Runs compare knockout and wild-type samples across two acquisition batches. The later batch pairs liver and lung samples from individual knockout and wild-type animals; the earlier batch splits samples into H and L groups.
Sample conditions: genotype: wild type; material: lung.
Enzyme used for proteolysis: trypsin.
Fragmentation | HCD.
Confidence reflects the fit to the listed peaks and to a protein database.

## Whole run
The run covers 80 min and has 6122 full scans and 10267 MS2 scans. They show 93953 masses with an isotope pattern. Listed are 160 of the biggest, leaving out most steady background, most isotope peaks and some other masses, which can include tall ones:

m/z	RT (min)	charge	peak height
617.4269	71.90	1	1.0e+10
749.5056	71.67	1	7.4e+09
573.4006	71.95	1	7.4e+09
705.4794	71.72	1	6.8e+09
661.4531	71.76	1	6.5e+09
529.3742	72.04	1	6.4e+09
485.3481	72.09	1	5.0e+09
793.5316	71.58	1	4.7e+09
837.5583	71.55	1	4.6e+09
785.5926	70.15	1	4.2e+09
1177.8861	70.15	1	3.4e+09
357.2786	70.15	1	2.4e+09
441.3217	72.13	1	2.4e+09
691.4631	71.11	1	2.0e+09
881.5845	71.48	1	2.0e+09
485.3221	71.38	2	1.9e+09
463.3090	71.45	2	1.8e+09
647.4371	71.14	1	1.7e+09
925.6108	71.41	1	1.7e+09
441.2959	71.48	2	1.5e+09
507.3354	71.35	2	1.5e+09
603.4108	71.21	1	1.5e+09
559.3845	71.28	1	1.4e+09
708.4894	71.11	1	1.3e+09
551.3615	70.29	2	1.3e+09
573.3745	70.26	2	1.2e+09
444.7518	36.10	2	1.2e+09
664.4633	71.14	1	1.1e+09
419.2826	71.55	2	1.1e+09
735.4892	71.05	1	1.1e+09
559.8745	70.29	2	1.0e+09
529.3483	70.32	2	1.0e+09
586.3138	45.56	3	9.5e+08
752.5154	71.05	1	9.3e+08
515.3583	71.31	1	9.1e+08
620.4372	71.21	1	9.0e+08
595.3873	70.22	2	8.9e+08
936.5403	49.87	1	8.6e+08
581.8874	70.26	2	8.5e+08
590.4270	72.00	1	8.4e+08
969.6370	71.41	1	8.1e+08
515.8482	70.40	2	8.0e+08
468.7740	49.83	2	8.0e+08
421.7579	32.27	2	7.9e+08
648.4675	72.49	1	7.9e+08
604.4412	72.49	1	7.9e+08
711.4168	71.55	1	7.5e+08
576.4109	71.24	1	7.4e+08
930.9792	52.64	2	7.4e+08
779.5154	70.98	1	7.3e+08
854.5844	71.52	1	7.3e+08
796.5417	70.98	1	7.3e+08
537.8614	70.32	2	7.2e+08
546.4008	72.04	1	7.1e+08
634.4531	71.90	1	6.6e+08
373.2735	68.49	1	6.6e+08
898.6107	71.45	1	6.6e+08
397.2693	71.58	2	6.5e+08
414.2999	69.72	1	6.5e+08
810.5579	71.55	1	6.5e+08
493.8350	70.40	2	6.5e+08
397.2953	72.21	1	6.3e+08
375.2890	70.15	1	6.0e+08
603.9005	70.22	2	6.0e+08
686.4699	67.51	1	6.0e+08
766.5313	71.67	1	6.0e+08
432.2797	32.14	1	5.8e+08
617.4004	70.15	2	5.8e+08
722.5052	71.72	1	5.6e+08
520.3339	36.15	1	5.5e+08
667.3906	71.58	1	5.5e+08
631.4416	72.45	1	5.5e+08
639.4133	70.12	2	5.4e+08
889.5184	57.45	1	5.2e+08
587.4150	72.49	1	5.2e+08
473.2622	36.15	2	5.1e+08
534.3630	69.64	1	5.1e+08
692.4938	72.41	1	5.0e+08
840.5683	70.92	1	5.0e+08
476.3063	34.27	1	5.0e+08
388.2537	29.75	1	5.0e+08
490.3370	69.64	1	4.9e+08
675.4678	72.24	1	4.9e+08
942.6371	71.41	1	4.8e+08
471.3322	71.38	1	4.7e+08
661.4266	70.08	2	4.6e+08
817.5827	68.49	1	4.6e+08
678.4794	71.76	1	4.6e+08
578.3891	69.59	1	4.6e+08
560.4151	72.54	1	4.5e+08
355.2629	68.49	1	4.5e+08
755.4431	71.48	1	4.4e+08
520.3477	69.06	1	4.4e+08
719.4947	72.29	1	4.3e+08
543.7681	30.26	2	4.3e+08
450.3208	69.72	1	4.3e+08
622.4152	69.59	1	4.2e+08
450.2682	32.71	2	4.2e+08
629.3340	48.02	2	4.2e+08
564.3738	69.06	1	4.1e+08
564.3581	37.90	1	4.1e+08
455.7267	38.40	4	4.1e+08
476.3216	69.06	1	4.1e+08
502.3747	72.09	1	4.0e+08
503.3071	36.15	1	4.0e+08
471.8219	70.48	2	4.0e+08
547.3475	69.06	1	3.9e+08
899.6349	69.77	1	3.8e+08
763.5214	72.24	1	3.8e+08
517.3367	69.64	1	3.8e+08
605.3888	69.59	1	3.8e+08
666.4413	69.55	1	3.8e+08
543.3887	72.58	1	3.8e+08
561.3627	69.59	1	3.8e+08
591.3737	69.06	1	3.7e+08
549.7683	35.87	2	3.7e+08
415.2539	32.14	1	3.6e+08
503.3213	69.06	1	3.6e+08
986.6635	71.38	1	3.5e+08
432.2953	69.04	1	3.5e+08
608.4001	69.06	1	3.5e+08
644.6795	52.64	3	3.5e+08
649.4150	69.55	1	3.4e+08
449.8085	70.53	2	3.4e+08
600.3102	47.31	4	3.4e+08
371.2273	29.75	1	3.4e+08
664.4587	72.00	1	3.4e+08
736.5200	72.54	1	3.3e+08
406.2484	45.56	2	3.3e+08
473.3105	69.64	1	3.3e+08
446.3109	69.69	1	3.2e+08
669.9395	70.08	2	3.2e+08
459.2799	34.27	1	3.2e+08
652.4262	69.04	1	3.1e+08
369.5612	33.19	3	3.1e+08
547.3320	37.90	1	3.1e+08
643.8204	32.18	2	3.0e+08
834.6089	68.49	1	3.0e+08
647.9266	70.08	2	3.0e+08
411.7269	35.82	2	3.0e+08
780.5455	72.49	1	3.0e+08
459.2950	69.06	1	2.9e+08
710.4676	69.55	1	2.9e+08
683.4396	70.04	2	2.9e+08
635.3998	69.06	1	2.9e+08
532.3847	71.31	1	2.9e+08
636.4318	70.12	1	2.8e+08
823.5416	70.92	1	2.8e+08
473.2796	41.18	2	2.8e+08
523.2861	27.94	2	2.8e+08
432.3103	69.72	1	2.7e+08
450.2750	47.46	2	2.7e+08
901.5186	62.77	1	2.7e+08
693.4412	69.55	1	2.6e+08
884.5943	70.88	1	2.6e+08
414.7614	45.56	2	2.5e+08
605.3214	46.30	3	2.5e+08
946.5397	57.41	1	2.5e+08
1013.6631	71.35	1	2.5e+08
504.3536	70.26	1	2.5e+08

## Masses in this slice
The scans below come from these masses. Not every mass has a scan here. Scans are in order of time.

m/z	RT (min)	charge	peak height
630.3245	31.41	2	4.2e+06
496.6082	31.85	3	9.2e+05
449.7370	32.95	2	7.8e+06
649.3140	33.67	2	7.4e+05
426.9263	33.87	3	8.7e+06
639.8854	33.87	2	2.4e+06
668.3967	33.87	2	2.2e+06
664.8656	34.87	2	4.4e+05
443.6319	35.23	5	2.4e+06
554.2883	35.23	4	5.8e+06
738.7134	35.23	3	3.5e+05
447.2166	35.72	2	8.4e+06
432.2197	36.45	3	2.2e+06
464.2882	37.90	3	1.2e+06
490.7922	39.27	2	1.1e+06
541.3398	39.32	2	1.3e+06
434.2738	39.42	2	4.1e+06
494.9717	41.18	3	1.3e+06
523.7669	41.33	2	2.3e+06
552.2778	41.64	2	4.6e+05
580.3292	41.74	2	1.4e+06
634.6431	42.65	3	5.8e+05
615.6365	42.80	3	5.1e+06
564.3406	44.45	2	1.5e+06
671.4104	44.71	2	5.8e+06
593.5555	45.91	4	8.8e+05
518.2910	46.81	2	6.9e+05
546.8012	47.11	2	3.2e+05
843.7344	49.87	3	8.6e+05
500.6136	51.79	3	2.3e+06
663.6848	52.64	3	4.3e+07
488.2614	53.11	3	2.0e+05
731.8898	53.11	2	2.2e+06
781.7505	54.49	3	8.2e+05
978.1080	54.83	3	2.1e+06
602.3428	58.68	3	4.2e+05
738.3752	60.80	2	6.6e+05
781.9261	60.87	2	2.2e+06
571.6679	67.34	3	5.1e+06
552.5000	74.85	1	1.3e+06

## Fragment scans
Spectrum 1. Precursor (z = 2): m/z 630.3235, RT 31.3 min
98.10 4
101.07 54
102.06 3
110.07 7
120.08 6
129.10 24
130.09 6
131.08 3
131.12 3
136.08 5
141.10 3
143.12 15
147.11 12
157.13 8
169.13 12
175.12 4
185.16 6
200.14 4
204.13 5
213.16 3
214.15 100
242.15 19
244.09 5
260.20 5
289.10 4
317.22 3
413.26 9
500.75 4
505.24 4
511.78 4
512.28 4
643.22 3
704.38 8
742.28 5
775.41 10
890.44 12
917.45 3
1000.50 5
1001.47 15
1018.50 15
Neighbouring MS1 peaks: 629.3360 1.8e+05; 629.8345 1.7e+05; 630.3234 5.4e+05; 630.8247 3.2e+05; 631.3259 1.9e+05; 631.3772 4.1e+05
Fragment assignments: none
Proposed peptide: no peptide assigned

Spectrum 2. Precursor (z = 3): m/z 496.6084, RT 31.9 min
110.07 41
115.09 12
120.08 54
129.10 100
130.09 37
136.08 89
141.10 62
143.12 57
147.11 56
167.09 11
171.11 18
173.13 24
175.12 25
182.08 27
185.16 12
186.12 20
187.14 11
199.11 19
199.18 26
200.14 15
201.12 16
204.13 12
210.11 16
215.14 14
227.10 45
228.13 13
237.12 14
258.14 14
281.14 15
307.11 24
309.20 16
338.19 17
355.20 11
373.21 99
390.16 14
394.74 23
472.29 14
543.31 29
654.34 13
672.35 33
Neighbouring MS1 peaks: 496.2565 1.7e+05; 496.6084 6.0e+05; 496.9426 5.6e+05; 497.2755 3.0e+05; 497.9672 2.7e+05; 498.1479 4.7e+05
Fragment assignments: y1-H2O+ = 129.10, y1-NH3+ = 130.09, Imm-Y = 136.08, y1+ = 147.11, b1+ = 186.12, y2-H2O+ = 258.14, y3-H2O+ = 355.20, y3+ = 373.21, internal-PEY = 390.16, y5+ = 543.31, y6-H2O+ = 654.34, y6+ = 672.35
Proposed peptide: (+57.02)-KKPEYLEGLPEK (35%); something unlisted (65%)

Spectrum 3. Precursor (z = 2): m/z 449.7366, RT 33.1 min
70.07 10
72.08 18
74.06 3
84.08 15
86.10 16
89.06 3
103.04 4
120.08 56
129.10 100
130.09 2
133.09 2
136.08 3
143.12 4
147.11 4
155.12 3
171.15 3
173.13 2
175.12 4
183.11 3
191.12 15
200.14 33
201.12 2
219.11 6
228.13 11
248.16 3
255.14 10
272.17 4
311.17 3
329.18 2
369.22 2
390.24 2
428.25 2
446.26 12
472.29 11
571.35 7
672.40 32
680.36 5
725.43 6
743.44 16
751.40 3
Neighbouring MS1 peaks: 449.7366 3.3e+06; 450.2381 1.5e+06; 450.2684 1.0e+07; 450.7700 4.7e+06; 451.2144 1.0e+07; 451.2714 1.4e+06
Fragment assignments: Imm-P = 70.07, Imm-T = 74.06, Imm-K-NH3 = 84.08, Imm-F = 120.08, y1-H2O+ = 129.10, y1-NH3+ = 130.09, y1+ = 147.11, a2+ = 191.12, b2+ = 219.11, y2+ = 248.16, y4-H2O+ = 428.25, y4+ = 446.26, y6+ = 680.36, y7+ = 751.40
Proposed peptide: FASFPTTK (90%)

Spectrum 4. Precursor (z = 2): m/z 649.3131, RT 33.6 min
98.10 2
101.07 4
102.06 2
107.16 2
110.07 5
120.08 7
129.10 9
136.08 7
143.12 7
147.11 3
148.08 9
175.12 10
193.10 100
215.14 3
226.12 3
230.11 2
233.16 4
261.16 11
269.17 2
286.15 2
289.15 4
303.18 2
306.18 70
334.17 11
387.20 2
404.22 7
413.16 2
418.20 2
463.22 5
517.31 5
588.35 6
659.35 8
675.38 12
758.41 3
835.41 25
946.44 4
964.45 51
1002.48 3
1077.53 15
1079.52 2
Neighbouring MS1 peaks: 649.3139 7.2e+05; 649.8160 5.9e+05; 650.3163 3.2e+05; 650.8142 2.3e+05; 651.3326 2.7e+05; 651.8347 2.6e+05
Fragment assignments: Imm-Q = 101.07, Imm-E = 102.06, Imm-Y = 136.08, y1+ = 175.12, a1+ = 193.10, internal-LT = 215.14, internal-TQ = 230.11, y2-NH3+ = 286.15, y2+ = 303.18, a2+ = 306.18, b2+ = 334.17, y3-NH3+ = 387.20, y3+ = 404.22, b3+ = 463.22, y4+ = 517.31, y5+ = 588.35, y6+ = 675.38, y7+ = 835.41, y8-H2O+ = 946.44, y8+ = 964.45, y9+ = 1077.53
Proposed peptide: (+57.02)-YLEC(+57.02)SALTQR (85%); something unlisted (15%)

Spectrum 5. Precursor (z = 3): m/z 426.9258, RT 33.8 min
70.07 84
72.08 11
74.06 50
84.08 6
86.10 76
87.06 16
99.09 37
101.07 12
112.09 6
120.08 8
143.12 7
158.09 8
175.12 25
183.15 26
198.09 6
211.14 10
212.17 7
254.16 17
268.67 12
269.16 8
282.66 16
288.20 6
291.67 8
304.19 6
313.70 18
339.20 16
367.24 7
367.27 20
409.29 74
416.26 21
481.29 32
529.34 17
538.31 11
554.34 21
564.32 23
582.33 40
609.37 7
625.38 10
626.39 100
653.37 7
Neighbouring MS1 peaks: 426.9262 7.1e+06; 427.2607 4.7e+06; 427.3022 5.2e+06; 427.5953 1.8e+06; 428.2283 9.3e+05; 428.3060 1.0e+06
Fragment assignments: Imm-P = 70.07, Imm-T = 74.06, Imm-L/I = 86.10, Imm-N = 87.06, Imm-Q = 101.07, Imm-R-NH3 = 112.09, y1-NH3+ = 158.09, y1+ = 175.12, internal-PL-CO = 183.15, internal-PL = 211.14, b2+ = 254.16, b5-H2O++ = 282.66, y2+ = 288.20, b5++ = 291.67, y5++ = 313.70, internal-PIQ = 339.20, y3+ = 416.26, b4+ = 481.29, y4+ = 529.34, a5+ = 554.34, b5-H2O+ = 564.32, b5+ = 582.33, y5-NH3+ = 609.37, a6+ = 625.38, y5+ = 626.39, b6+ = 653.37
Proposed peptide: RPLNTAPIQLR (99%)

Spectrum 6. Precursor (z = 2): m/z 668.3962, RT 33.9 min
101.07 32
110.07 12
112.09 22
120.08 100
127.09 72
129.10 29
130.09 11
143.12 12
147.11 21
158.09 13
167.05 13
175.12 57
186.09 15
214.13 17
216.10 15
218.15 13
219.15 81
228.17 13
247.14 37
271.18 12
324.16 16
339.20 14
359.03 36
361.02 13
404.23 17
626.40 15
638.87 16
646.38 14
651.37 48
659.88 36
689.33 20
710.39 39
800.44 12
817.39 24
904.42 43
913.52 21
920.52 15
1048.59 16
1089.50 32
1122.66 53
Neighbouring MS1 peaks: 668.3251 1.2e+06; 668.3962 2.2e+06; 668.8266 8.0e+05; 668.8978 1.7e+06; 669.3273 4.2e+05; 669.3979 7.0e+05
Compared with scan 5, the neutral mass is about 57.02 Da heavier. Recurring here: that scan's y1+ and y5+. Shifted by that mass: scan 5's b6+ to 710.39.
Fragment assignments: Imm-Q = 101.07, Imm-R-NH3 = 112.09, y1-NH3+ = 158.09, y1+ = 175.12, b1+ = 214.13, y2-NH3+ = 271.18, internal-PIQ = 339.20, b7++ = 404.23, y5+ = 626.40, p-NH3++ = 659.88, b6+ = 710.39, b8+ = 920.52, b9+ = 1048.59, y10+ = 1122.66
Proposed peptide: (+57.02)-RPLNTAPIQLR (75%); something unlisted (25%)

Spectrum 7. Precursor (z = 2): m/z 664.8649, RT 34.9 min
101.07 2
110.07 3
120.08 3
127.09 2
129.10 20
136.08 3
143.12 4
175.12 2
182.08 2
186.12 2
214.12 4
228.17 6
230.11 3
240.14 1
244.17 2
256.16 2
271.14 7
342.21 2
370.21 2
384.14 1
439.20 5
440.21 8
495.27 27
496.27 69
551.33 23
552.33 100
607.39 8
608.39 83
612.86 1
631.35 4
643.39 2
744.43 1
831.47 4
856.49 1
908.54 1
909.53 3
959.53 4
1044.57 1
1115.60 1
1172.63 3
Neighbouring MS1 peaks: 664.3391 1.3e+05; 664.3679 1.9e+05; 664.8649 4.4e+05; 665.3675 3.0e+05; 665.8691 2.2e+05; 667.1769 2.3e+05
Fragment assignments: Imm-Q = 101.07, a1+ = 129.10, y1+ = 175.12, a2+ = 186.12, b2+ = 214.12, b3+ = 271.14, y3-NH3+ = 342.21, b4+ = 370.21, y7+ = 631.35, y8+ = 744.43, y9+ = 831.47, y10+ = 959.53, y13+ = 1172.63
Proposed peptide: (+57.02)-VGGVQSLGGTGALR (40%); something unlisted (60%)

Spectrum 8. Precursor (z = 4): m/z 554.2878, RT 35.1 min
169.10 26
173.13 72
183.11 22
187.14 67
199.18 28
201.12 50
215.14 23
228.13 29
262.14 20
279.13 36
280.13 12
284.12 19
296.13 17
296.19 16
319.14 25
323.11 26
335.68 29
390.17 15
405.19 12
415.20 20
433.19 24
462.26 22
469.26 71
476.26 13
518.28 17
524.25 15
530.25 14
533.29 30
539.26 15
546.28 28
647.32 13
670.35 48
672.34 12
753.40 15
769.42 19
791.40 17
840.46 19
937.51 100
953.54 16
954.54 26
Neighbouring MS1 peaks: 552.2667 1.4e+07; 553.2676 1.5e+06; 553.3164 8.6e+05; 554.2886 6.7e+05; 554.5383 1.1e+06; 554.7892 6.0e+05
Fragment assignments: internal-PA = 169.10, a2+ = 173.13, b2-H2O+ = 183.11, internal-TL-CO = 187.14, b2+ = 201.12, internal-TL = 215.14, y2+ = 262.14, internal-PAD = 284.12, internal-ASH = 296.13, b3-H2O+ = 296.19, y6++ = 335.68, internal-ASHH = 433.19, y4+ = 462.26, y9++ = 469.26, internal-PAVHA = 476.26, y5+ = 533.29, y6+ = 670.35, y7+ = 769.42, y8+ = 840.46, y9+ = 937.51
Proposed peptide: VTLASHHPADFTPAVHASLDK (90%)

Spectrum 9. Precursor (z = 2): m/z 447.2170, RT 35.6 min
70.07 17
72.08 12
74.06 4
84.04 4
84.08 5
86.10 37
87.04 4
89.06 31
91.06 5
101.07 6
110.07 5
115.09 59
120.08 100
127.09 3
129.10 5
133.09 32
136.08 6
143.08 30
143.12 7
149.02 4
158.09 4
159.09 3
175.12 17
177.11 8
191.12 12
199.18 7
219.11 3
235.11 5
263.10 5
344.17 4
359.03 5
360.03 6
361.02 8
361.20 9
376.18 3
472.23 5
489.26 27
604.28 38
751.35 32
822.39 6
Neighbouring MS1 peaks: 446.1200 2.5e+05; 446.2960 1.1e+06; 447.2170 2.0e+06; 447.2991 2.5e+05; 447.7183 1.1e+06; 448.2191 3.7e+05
Fragment assignments: Imm-Q-NH3 = 84.04, Imm-Q = 101.07, a2+ = 115.09, Imm-F = 120.08, b2+ = 143.08, y1-NH3+ = 158.09, Imm-W = 159.09, y1+ = 175.12, internal-AF-CO = 191.12, internal-AF = 219.11, internal-FD-CO = 235.11, internal-FD = 263.10, y2-NH3+ = 344.17, y2+ = 361.20, y5++ = 376.18, y3-NH3+ = 472.23, y3+ = 489.26, y4+ = 604.28, y5+ = 751.35, y6+ = 822.39
Proposed peptide: AAFDQWR (99%)

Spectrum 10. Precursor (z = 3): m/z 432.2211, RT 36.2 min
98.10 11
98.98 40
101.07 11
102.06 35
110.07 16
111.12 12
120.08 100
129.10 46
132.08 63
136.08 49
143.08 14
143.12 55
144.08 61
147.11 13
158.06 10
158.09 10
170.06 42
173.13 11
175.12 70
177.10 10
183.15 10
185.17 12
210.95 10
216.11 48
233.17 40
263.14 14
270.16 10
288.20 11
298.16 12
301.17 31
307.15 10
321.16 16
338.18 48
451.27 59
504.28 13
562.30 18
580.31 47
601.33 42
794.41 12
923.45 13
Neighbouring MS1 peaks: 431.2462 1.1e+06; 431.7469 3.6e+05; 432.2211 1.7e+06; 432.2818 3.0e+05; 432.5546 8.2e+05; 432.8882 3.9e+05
Fragment assignments: Imm-E = 102.06, Imm-Y = 136.08, y1-NH3+ = 158.09, y1+ = 175.12, a1+ = 216.11, y2-NH3+ = 321.16, y2+ = 338.18, y3+ = 451.27, y4-H2O+ = 562.30, y4+ = 580.31, y6+ = 794.41, y7+ = 923.45
Proposed peptide: (+57.02)-WKEDVELYR (65%); WK(+57.02)EDVELYR (5%); something unlisted (30%)

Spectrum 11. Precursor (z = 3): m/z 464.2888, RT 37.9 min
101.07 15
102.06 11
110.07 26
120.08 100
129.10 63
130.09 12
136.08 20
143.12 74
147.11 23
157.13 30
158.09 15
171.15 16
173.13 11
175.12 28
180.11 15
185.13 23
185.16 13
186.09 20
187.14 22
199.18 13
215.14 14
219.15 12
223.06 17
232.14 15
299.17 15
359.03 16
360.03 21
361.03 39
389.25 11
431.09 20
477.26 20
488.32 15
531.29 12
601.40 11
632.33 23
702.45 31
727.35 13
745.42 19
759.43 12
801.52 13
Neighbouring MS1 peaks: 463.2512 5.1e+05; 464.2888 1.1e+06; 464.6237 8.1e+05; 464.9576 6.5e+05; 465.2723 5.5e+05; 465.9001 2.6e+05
Fragment assignments: Imm-H = 110.07, y1-NH3+ = 158.09, y1+ = 175.12, y3+ = 389.25, b5+ = 477.26, y4+ = 488.32, y5+ = 601.40, y6+ = 702.45, y7+ = 801.52
Proposed peptide: KPGGHLVTLVTLR (99%)

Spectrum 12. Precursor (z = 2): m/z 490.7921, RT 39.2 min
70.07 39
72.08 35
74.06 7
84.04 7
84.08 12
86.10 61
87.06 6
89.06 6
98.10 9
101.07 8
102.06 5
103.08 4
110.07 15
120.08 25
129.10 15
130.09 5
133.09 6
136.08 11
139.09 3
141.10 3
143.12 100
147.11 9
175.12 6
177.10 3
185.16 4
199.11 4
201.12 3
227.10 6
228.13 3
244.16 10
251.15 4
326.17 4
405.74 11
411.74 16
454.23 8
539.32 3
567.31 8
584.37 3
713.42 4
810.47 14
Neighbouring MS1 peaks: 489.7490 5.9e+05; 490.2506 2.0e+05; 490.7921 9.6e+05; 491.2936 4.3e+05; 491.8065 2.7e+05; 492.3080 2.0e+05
Fragment assignments: Imm-P = 70.07, Imm-V = 72.08, Imm-E-H2O = 84.04, Imm-K-NH3 = 84.08, Imm-L/I = 86.10, Imm-Q = 101.07, Imm-E = 102.06, y1-H2O+ = 129.10, y1-NH3+ = 130.09, a1+ = 143.12, y1+ = 147.11, internal-PE-CO = 199.11, internal-PE = 227.10, internal-VQ = 228.13, y2+ = 244.16, internal-PEV = 326.17, y7++ = 405.74, internal-PEVQ = 454.23, internal-PEVQL = 567.31, y5+ = 584.37, y6+ = 713.42, y7+ = 810.47
Proposed peptide: (+57.02)-LPEVQLPK (75%); something unlisted (25%)

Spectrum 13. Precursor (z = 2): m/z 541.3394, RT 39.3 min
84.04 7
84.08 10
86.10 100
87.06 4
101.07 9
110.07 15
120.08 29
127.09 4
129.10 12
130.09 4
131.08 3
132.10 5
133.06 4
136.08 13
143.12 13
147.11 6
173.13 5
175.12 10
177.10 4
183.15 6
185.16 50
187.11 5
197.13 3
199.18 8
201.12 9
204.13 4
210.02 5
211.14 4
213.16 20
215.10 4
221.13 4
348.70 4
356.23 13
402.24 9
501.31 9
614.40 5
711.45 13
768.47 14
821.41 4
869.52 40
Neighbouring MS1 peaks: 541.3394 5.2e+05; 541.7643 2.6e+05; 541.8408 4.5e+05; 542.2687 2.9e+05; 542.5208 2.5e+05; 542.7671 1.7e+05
Fragment assignments: Imm-L/I = 86.10, Imm-N = 87.06, internal-VT-CO = 173.13, y1+ = 175.12, internal-PL-CO = 183.15, a2+ = 185.16, internal-VT = 201.12, internal-PL = 211.14, b2+ = 213.16, y6++ = 356.23, y3+ = 402.24, y4+ = 501.31, y5+ = 614.40, y6+ = 711.45, y7+ = 768.47, y8+ = 869.52
Proposed peptide: LVTGPLVINR (99%)

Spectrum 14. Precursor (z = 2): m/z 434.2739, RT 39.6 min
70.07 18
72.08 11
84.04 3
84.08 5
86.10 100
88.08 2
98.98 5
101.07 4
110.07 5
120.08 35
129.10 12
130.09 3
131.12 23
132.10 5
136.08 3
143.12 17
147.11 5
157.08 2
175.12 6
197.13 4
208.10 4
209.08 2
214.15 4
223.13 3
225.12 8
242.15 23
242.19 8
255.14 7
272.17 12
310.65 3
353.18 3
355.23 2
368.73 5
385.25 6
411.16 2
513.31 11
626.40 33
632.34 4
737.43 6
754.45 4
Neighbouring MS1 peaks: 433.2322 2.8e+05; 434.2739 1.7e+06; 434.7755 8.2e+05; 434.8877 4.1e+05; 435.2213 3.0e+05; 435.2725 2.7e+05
Fragment assignments: Imm-P = 70.07, Imm-Q-NH3 = 84.04, Imm-L/I = 86.10, Imm-Q = 101.07, y1+ = 175.12, a2+ = 214.15, b2-NH3+ = 225.12, b2+ = 242.15, y2-NH3+ = 255.14, y2+ = 272.17, b3+ = 355.23, y3+ = 385.25, y4+ = 513.31, y5+ = 626.40, y6-NH3+ = 737.43, y6+ = 754.45
Proposed peptide: LQLQIPR (99%)

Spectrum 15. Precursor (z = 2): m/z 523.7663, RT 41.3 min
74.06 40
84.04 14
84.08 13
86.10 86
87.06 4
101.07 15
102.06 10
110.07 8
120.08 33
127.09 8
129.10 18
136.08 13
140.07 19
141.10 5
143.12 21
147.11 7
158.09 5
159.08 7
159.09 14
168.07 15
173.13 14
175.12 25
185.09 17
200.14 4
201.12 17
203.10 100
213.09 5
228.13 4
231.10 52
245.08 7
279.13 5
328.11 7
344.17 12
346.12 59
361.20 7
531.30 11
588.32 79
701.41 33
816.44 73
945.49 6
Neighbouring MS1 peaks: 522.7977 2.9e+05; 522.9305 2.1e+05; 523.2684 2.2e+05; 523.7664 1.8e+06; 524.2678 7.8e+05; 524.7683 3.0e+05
Fragment assignments: a1+ = 74.06, Imm-E-H2O = 84.04, Imm-L/I = 86.10, Imm-E = 102.06, y1-NH3+ = 158.09, Imm-W = 159.09, y1+ = 175.12, a2+ = 203.10, b2-H2O+ = 213.09, internal-IGG = 228.13, b2+ = 231.10, internal-ED = 245.08, b3-H2O+ = 328.11, y2-NH3+ = 344.17, b3+ = 346.12, y2+ = 361.20, y4+ = 531.30, y5+ = 588.32, y6+ = 701.41, y7+ = 816.44
Proposed peptide: TEDIGGLWR (99%)

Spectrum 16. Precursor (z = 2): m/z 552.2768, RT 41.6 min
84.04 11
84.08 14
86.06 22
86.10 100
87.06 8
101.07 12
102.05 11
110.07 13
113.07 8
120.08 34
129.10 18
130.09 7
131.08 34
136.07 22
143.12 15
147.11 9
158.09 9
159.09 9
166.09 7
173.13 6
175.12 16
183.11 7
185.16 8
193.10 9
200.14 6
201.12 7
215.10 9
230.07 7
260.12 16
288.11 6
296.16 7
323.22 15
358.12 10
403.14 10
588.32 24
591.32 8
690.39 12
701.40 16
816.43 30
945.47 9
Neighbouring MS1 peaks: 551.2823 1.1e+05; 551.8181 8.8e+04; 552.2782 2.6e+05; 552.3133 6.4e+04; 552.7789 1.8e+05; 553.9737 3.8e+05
Relative to scan 15, this peptide measures about 57.02 Da heavier. The peaks in common include scan 15's y1+, y5+, y6+ and y7+. Shifted by that mass: that scan's b2+ to 288.11, b3+ to 403.14.
Fragment assignments: Imm-E-H2O = 84.04, Imm-L/I = 86.10, Imm-E = 102.05, a1+ = 131.08, y1-NH3+ = 158.09, Imm-W = 159.09, y1+ = 175.12, a2+ = 260.12, b2+ = 288.11, b3+ = 403.14, y5+ = 588.32, y6+ = 701.40, y7+ = 816.43, y8+ = 945.47
Proposed peptide: (+57.02)-TEDIGGLWR (85%); something unlisted (15%)

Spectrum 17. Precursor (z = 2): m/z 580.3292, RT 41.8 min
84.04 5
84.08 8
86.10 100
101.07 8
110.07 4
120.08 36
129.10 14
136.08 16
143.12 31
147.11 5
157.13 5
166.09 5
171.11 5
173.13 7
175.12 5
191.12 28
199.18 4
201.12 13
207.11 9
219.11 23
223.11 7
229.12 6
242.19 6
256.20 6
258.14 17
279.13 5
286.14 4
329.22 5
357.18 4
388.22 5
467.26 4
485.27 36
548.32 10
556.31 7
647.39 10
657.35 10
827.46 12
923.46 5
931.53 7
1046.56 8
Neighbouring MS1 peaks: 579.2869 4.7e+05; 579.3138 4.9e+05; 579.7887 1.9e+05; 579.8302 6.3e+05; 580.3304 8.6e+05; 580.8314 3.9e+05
Fragment assignments: Imm-L/I = 86.10, Imm-Y = 136.08, a2+ = 201.12, b2+ = 229.12, a3+ = 258.14, y2+ = 279.13, b3+ = 286.14, y4+ = 548.32, y5+ = 647.39, y8+ = 931.53, y9+ = 1046.56
Proposed peptide: IDGNLVIRPY (75%); something unlisted (25%)

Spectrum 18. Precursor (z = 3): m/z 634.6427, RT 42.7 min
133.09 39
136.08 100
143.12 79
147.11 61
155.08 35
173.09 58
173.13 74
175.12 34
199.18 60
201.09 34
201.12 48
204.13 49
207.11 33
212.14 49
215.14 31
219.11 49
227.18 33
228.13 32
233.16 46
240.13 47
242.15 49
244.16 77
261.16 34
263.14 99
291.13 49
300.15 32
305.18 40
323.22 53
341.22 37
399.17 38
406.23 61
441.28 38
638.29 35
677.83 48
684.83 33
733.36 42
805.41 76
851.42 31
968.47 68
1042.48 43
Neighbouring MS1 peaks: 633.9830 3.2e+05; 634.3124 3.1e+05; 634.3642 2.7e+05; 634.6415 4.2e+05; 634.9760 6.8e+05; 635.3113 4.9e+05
Fragment assignments: none
Proposed peptide: none found

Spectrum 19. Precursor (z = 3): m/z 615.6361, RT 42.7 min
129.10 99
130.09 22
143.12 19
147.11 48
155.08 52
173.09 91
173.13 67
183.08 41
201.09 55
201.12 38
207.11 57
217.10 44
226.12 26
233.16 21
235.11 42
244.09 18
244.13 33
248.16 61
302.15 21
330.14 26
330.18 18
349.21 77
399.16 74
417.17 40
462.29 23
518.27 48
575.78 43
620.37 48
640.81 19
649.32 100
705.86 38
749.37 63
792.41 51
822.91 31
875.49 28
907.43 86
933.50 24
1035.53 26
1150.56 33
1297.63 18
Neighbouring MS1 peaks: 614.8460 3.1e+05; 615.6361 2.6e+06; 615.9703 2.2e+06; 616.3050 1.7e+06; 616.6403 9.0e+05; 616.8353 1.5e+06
Fragment assignments: y1-H2O+ = 129.10, y1-NH3+ = 130.09, y1+ = 147.11, a2+ = 173.09, internal-SL-CO = 173.13, b2-H2O+ = 183.08, b2+ = 201.09, internal-SL = 201.12, internal-FS-CO = 207.11, internal-FS-H2O = 217.10, internal-FS = 235.11, internal-DK = 244.13, y2+ = 248.16, b3-H2O+ = 330.14, y3+ = 349.21, b4-H2O+ = 417.17, y4+ = 462.29, y10++ = 518.27, y11++ = 575.78, y12++ = 649.32, y13++ = 705.86, y14++ = 749.37, y8+ = 792.41, y15++ = 822.91, y9+ = 907.43, y10+ = 1035.53, y11+ = 1150.56, y12+ = 1297.63
Proposed peptide: EAFSLFDKDGDGTITTK (99%)

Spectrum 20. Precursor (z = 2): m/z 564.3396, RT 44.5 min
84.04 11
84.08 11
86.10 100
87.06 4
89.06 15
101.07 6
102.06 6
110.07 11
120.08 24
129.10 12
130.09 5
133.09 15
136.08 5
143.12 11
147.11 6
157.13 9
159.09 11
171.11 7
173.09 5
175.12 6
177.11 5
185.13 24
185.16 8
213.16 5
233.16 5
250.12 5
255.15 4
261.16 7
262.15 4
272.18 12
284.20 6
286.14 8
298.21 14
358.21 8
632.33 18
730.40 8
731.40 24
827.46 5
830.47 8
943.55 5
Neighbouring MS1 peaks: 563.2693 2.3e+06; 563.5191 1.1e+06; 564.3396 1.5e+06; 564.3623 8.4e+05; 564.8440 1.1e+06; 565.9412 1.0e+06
Fragment assignments: Imm-E-H2O = 84.04, Imm-L/I = 86.10, Imm-E = 102.06, a2+ = 157.13, y1+ = 175.12, b2+ = 185.13, internal-LV-CO = 185.16, internal-LV = 213.16, y2+ = 262.15, internal-ALV = 284.20, b3+ = 298.21, y6+ = 632.33, y7+ = 731.40, y8+ = 830.47, y9+ = 943.55
Proposed peptide: IALVVGALESR (90%)

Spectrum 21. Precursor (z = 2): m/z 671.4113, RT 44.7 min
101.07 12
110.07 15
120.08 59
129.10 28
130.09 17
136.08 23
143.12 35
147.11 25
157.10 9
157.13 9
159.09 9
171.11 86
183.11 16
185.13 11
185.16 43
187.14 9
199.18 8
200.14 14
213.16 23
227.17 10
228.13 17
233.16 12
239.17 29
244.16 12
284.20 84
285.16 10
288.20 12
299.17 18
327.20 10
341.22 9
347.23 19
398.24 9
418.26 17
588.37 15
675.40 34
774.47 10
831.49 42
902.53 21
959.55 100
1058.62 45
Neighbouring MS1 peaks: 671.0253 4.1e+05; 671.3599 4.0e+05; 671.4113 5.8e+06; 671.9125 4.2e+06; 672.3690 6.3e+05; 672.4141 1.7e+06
Fragment assignments: y1-H2O+ = 129.10, y1-NH3+ = 130.09, a2+ = 143.12, y1+ = 147.11, internal-VG = 157.10, internal-AI-CO = 157.13, b2+ = 171.11, internal-AI = 185.13, internal-IV-CO = 185.16, internal-IV = 213.16, internal-VGA = 228.13, b3+ = 284.20, internal-VGAG = 285.16, internal-AIVG = 341.22, y3+ = 347.23, y4+ = 418.26, y6+ = 588.37, y7+ = 675.40, y8+ = 774.47, y9+ = 831.49, y10+ = 902.53, y11+ = 959.55, y12+ = 1058.62
Proposed peptide: VAIVGAGVSGLASIK (99%)

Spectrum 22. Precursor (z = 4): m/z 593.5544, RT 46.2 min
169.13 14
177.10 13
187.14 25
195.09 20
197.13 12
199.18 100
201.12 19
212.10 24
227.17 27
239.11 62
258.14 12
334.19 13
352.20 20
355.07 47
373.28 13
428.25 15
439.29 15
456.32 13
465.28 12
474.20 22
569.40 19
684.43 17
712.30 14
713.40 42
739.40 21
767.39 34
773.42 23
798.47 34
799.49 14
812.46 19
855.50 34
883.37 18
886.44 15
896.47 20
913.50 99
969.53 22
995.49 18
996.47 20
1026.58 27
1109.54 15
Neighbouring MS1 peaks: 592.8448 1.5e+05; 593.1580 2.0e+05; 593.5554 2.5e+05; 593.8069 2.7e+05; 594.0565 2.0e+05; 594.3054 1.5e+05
Fragment assignments: none
Proposed peptide: no reliable match

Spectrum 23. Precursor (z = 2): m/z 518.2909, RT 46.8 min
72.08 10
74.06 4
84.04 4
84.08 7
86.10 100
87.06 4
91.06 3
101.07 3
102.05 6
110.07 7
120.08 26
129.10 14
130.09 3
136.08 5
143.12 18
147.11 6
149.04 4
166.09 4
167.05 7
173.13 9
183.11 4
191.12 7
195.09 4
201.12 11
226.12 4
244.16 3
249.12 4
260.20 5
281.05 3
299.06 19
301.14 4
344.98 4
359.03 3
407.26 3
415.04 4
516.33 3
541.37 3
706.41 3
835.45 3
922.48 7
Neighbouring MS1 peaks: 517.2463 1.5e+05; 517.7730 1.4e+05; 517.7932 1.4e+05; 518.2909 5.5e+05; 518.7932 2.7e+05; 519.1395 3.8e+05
Fragment assignments: Imm-E-H2O = 84.04, Imm-K-NH3 = 84.08, Imm-L/I = 86.10, Imm-E = 102.05, Imm-F = 120.08, y1-H2O+ = 129.10, y1-NH3+ = 130.09, y1+ = 147.11, a2+ = 173.13, b2-H2O+ = 183.11, b2+ = 201.12, y2+ = 260.20, y3+ = 407.26, y6+ = 706.41, y7+ = 835.45, y8+ = 922.48
Proposed peptide: ISELDAFLK (99%)

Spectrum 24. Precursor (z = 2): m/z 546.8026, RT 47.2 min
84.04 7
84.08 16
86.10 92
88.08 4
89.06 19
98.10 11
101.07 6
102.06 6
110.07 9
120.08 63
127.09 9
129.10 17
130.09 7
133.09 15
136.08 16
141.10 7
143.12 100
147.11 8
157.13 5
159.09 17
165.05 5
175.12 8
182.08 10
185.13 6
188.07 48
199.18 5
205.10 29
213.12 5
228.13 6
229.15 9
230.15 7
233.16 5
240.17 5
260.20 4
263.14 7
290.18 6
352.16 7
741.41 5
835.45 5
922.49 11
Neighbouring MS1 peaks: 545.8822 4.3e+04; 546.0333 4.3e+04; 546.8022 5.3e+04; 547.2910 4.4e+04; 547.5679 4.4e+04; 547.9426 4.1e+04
Relative to scan 23, this peptide measures about 57.02 Da heavier. Recurring here: scan 23's y1+, y2+, y7+ and y8+.
Fragment assignments: Imm-E-H2O = 84.04, Imm-K-NH3 = 84.08, Imm-L/I = 86.10, Imm-E = 102.06, Imm-F = 120.08, y1-H2O+ = 129.10, y1-NH3+ = 130.09, a1+ = 143.12, y1+ = 147.11, a2+ = 230.15, y2+ = 260.20, y7+ = 835.45, y8+ = 922.49
Proposed peptide: (+57.02)-ISELDAFLK (60%); something unlisted (40%)

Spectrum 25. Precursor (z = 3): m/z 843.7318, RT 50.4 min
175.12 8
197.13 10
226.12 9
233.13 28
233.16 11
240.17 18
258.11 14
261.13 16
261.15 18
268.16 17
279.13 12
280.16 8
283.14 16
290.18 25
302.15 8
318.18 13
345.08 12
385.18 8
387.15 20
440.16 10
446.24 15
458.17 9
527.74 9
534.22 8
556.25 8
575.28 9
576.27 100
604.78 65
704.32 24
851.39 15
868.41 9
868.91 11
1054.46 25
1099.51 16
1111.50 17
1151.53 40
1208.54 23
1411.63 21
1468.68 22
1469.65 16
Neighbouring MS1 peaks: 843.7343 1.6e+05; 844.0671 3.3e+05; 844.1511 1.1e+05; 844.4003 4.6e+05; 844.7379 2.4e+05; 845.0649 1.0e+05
Fragment assignments: none
Proposed peptide: unassigned

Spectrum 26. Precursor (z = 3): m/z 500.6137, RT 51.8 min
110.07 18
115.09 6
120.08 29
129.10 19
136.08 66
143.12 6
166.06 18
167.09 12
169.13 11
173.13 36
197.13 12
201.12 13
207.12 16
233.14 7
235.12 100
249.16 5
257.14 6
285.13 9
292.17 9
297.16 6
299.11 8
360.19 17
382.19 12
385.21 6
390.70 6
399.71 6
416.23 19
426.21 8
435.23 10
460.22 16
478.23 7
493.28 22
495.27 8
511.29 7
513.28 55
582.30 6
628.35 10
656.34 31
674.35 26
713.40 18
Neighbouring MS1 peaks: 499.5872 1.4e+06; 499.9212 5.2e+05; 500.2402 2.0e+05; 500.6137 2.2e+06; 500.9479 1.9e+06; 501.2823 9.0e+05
Fragment assignments: Imm-H = 110.07, Imm-F = 120.08, Imm-Y = 136.08, internal-PV-CO = 169.13, internal-IS-CO = 173.13, internal-PV = 197.13, internal-IS = 201.12, internal-PH-CO = 207.12, internal-PH = 235.12, internal-HF-CO = 257.14, internal-HF = 285.13, b3-H2O+ = 297.16, internal-PVY = 360.19, internal-PHF = 382.19, y3+ = 416.23, internal-SLPH = 435.23, b5-H2O+ = 493.28, y8++ = 495.27, b5+ = 511.29, y4+ = 513.28, b6-H2O+ = 656.34, b6+ = 674.35, y6+ = 713.40
Proposed peptide: EGKPVYISLPHFL (90%)

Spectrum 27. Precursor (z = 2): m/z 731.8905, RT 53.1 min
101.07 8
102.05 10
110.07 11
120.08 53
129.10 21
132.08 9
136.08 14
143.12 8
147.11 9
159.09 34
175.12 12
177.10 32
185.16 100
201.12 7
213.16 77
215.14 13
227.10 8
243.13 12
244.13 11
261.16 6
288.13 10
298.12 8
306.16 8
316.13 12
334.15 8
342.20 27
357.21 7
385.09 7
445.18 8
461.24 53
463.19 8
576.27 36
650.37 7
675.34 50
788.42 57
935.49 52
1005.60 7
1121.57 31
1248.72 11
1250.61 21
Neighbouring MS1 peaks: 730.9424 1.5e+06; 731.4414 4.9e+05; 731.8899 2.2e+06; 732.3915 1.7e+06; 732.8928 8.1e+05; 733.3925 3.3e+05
Fragment assignments: Imm-E = 102.05, Imm-F = 120.08, Imm-W = 159.09, y1+ = 175.12, a2+ = 185.16, b2+ = 213.16, internal-LE-CO = 215.14, internal-LE = 243.13, internal-FL = 261.16, internal-EW-CO = 288.13, internal-EW-H2O = 298.12, internal-WF-CO = 306.16, internal-EW = 316.13, internal-WF = 334.15, b3+ = 342.20, internal-EWF-H2O = 445.18, y5+ = 461.24, internal-EWF = 463.19, y6+ = 576.27, b6+ = 788.42, y9+ = 935.49, y10+ = 1121.57, y11+ = 1250.61
Proposed peptide: VLEWFLVDGTGAR (99%)

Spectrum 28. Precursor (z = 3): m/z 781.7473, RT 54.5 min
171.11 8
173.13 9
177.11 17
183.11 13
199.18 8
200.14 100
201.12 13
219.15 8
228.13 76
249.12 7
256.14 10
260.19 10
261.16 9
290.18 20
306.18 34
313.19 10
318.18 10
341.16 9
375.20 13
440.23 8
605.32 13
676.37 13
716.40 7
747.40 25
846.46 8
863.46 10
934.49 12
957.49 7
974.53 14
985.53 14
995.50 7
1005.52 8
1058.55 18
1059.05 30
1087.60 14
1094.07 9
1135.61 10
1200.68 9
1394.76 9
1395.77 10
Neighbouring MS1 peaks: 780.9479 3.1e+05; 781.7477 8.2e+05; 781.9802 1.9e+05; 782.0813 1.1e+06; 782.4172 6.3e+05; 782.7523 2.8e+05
Fragment assignments: none
Proposed peptide: none found

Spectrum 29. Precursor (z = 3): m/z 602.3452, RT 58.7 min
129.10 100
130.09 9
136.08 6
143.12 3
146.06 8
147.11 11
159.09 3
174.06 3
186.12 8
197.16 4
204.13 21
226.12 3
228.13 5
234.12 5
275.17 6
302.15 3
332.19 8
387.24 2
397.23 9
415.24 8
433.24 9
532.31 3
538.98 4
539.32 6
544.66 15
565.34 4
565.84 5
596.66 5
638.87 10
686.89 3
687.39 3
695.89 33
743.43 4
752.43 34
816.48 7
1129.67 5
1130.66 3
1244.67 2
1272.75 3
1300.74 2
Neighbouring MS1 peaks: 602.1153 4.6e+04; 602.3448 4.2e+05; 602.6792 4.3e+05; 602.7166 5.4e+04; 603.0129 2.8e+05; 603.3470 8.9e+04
Fragment assignments: y1-H2O+ = 129.10, y1-NH3+ = 130.09, a1+ = 146.06, y1+ = 147.11, b1+ = 174.06, y2-H2O+ = 186.12, y2+ = 204.13, internal-LN = 228.13, y3+ = 275.17, b2+ = 302.15, y4+ = 332.19, a3+ = 387.24, b3-H2O+ = 397.23, b3+ = 415.24, y5+ = 433.24, y6+ = 532.31, y16+++ = 544.66, y12++ = 565.34, y12++ isotope = 565.84, p-NH3+++ = 596.66, y13++ = 638.87, b12++ = 686.89, y14-NH3++ = 687.39, y14++ = 695.89, y15-H2O++ = 743.43, y15++ = 752.43, y16++ = 816.48, y12+ = 1129.67
Proposed peptide: (+42.01)-MKLNFSGLRALVTGAGK (90%)

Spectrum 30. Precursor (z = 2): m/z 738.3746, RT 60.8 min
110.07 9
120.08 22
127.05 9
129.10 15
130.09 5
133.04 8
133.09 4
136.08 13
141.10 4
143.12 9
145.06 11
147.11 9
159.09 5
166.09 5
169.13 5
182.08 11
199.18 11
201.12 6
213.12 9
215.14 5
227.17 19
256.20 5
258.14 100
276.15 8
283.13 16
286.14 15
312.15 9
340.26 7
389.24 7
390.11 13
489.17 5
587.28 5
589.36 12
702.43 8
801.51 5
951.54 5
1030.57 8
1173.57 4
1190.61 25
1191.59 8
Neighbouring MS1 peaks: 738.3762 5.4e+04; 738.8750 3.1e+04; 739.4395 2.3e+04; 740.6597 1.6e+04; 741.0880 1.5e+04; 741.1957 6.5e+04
Fragment assignments: y1-H2O+ = 129.10, y1-NH3+ = 130.09, Imm-C(cam) = 133.04, a1+ = 145.06, y1+ = 147.11, internal-LL-CO = 199.18, internal-LS = 201.12, internal-LL = 227.17, a2+ = 258.14, y2+ = 276.15, b2+ = 286.14, y3+ = 389.24, internal-C(+57.02)ND = 390.11, internal-C(+57.02)NDV = 489.17, y5+ = 589.36, y6+ = 702.43, y7+ = 801.51, y9+ = 1030.57, y10-NH3+ = 1173.57, y10+ = 1190.61
Proposed peptide: (+57.02)-DIC(+57.02)NDVLSLLEK (65%); something unlisted (35%)

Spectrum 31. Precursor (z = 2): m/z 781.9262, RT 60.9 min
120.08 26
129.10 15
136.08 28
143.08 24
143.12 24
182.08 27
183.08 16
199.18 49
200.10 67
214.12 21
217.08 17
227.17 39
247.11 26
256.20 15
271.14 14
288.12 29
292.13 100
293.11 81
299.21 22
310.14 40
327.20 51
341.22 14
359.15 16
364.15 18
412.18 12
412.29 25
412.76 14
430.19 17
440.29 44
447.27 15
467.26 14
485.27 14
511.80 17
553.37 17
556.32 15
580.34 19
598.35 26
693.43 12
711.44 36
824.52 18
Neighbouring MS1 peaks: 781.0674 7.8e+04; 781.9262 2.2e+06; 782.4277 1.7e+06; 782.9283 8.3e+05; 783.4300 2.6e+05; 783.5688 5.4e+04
Fragment assignments: Imm-Y = 136.08, internal-AA = 143.08, y1+ = 182.08, a2+ = 199.18, internal-AQ = 200.10, internal-GGV = 214.12, internal-SE = 217.08, b2+ = 227.17, a3+ = 256.20, internal-AAQ = 271.14, internal-SEA = 288.12, y2-H2O+ = 292.13, y2-NH3+ = 293.11, y2+ = 310.14, internal-LGGV = 327.20, b4+ = 341.22, internal-SEAA = 359.15, y3-NH3+ = 364.15, a5+ = 412.29, b5+ = 440.29, b6+ = 553.37, b8-H2O+ = 693.43, b8+ = 711.44, b9+ = 824.52
Proposed peptide: ILGGVISAISEAAAQY (99%)

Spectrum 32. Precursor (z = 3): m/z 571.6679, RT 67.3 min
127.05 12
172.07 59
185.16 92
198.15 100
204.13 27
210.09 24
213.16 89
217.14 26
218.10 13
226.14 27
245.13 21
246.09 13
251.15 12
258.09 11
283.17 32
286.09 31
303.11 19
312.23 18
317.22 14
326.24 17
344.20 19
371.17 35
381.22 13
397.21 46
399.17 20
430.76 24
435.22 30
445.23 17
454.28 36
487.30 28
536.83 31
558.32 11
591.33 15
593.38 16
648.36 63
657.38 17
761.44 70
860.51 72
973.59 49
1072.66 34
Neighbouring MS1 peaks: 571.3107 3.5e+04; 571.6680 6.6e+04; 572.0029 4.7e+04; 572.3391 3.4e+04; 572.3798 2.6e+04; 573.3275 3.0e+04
Fragment assignments: y2+ = 204.13, internal-VIV = 312.23, y3+ = 317.22, internal-IVI = 326.24, y7++ = 381.22, y8++ = 430.76, internal-LGHH = 445.23, y4+ = 454.28, y9++ = 487.30, y10++ = 536.83, y5+ = 591.33, y11++ = 593.38, y6+ = 648.36, y7+ = 761.44, y8+ = 860.51, y9+ = 973.59, y10+ = 1072.66
Proposed peptide: LLGN(-17.03)M(+15.99)IVIVLGHHLGK (70%); something unlisted (30%)

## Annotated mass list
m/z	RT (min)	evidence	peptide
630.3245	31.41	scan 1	no label
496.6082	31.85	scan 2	(+57.02)-KKPEYLEGLPEK (only a guess)
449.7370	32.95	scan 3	FASFPTTK
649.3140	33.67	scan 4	(+57.02)-YLEC(+57.02)SALTQR
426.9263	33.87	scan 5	RPLNTAPIQLR
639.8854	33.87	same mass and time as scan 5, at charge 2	RPLNTAPIQLR
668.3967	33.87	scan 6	(+57.02)-RPLNTAPIQLR (uncertain)
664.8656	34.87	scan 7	(+57.02)-VGGVQSLGGTGALR (only a guess)
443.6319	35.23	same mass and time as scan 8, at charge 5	VTLASHHPADFTPAVHASLDK
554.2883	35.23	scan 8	VTLASHHPADFTPAVHASLDK
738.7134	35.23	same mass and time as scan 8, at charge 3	VTLASHHPADFTPAVHASLDK
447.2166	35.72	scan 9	AAFDQWR
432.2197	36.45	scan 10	(+57.02)-WKEDVELYR (uncertain)
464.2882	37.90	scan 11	KPGGHLVTLVTLR
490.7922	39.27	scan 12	(+57.02)-LPEVQLPK (uncertain)
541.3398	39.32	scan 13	LVTGPLVINR
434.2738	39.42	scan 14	LQLQIPR
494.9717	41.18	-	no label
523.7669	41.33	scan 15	TEDIGGLWR
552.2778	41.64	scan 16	(+57.02)-TEDIGGLWR
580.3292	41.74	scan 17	IDGNLVIRPY (uncertain)
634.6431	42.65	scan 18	no label
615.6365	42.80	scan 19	EAFSLFDKDGDGTITTK
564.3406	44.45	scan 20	IALVVGALESR
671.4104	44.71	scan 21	VAIVGAGVSGLASIK
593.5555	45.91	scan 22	no label
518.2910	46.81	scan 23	ISELDAFLK
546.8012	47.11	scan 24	(+57.02)-ISELDAFLK (uncertain)
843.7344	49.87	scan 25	no label
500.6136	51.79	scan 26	EGKPVYISLPHFL
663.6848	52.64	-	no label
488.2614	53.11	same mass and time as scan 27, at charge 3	VLEWFLVDGTGAR
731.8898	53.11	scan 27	VLEWFLVDGTGAR
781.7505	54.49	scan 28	no label
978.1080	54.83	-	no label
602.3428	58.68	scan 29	(+42.01)-MKLNFSGLRALVTGAGK
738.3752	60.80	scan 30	(+57.02)-DIC(+57.02)NDVLSLLEK (uncertain)
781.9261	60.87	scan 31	ILGGVISAISEAAAQY
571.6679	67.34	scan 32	LLGN(-17.03)M(+15.99)IVIVLGHHLGK (uncertain)
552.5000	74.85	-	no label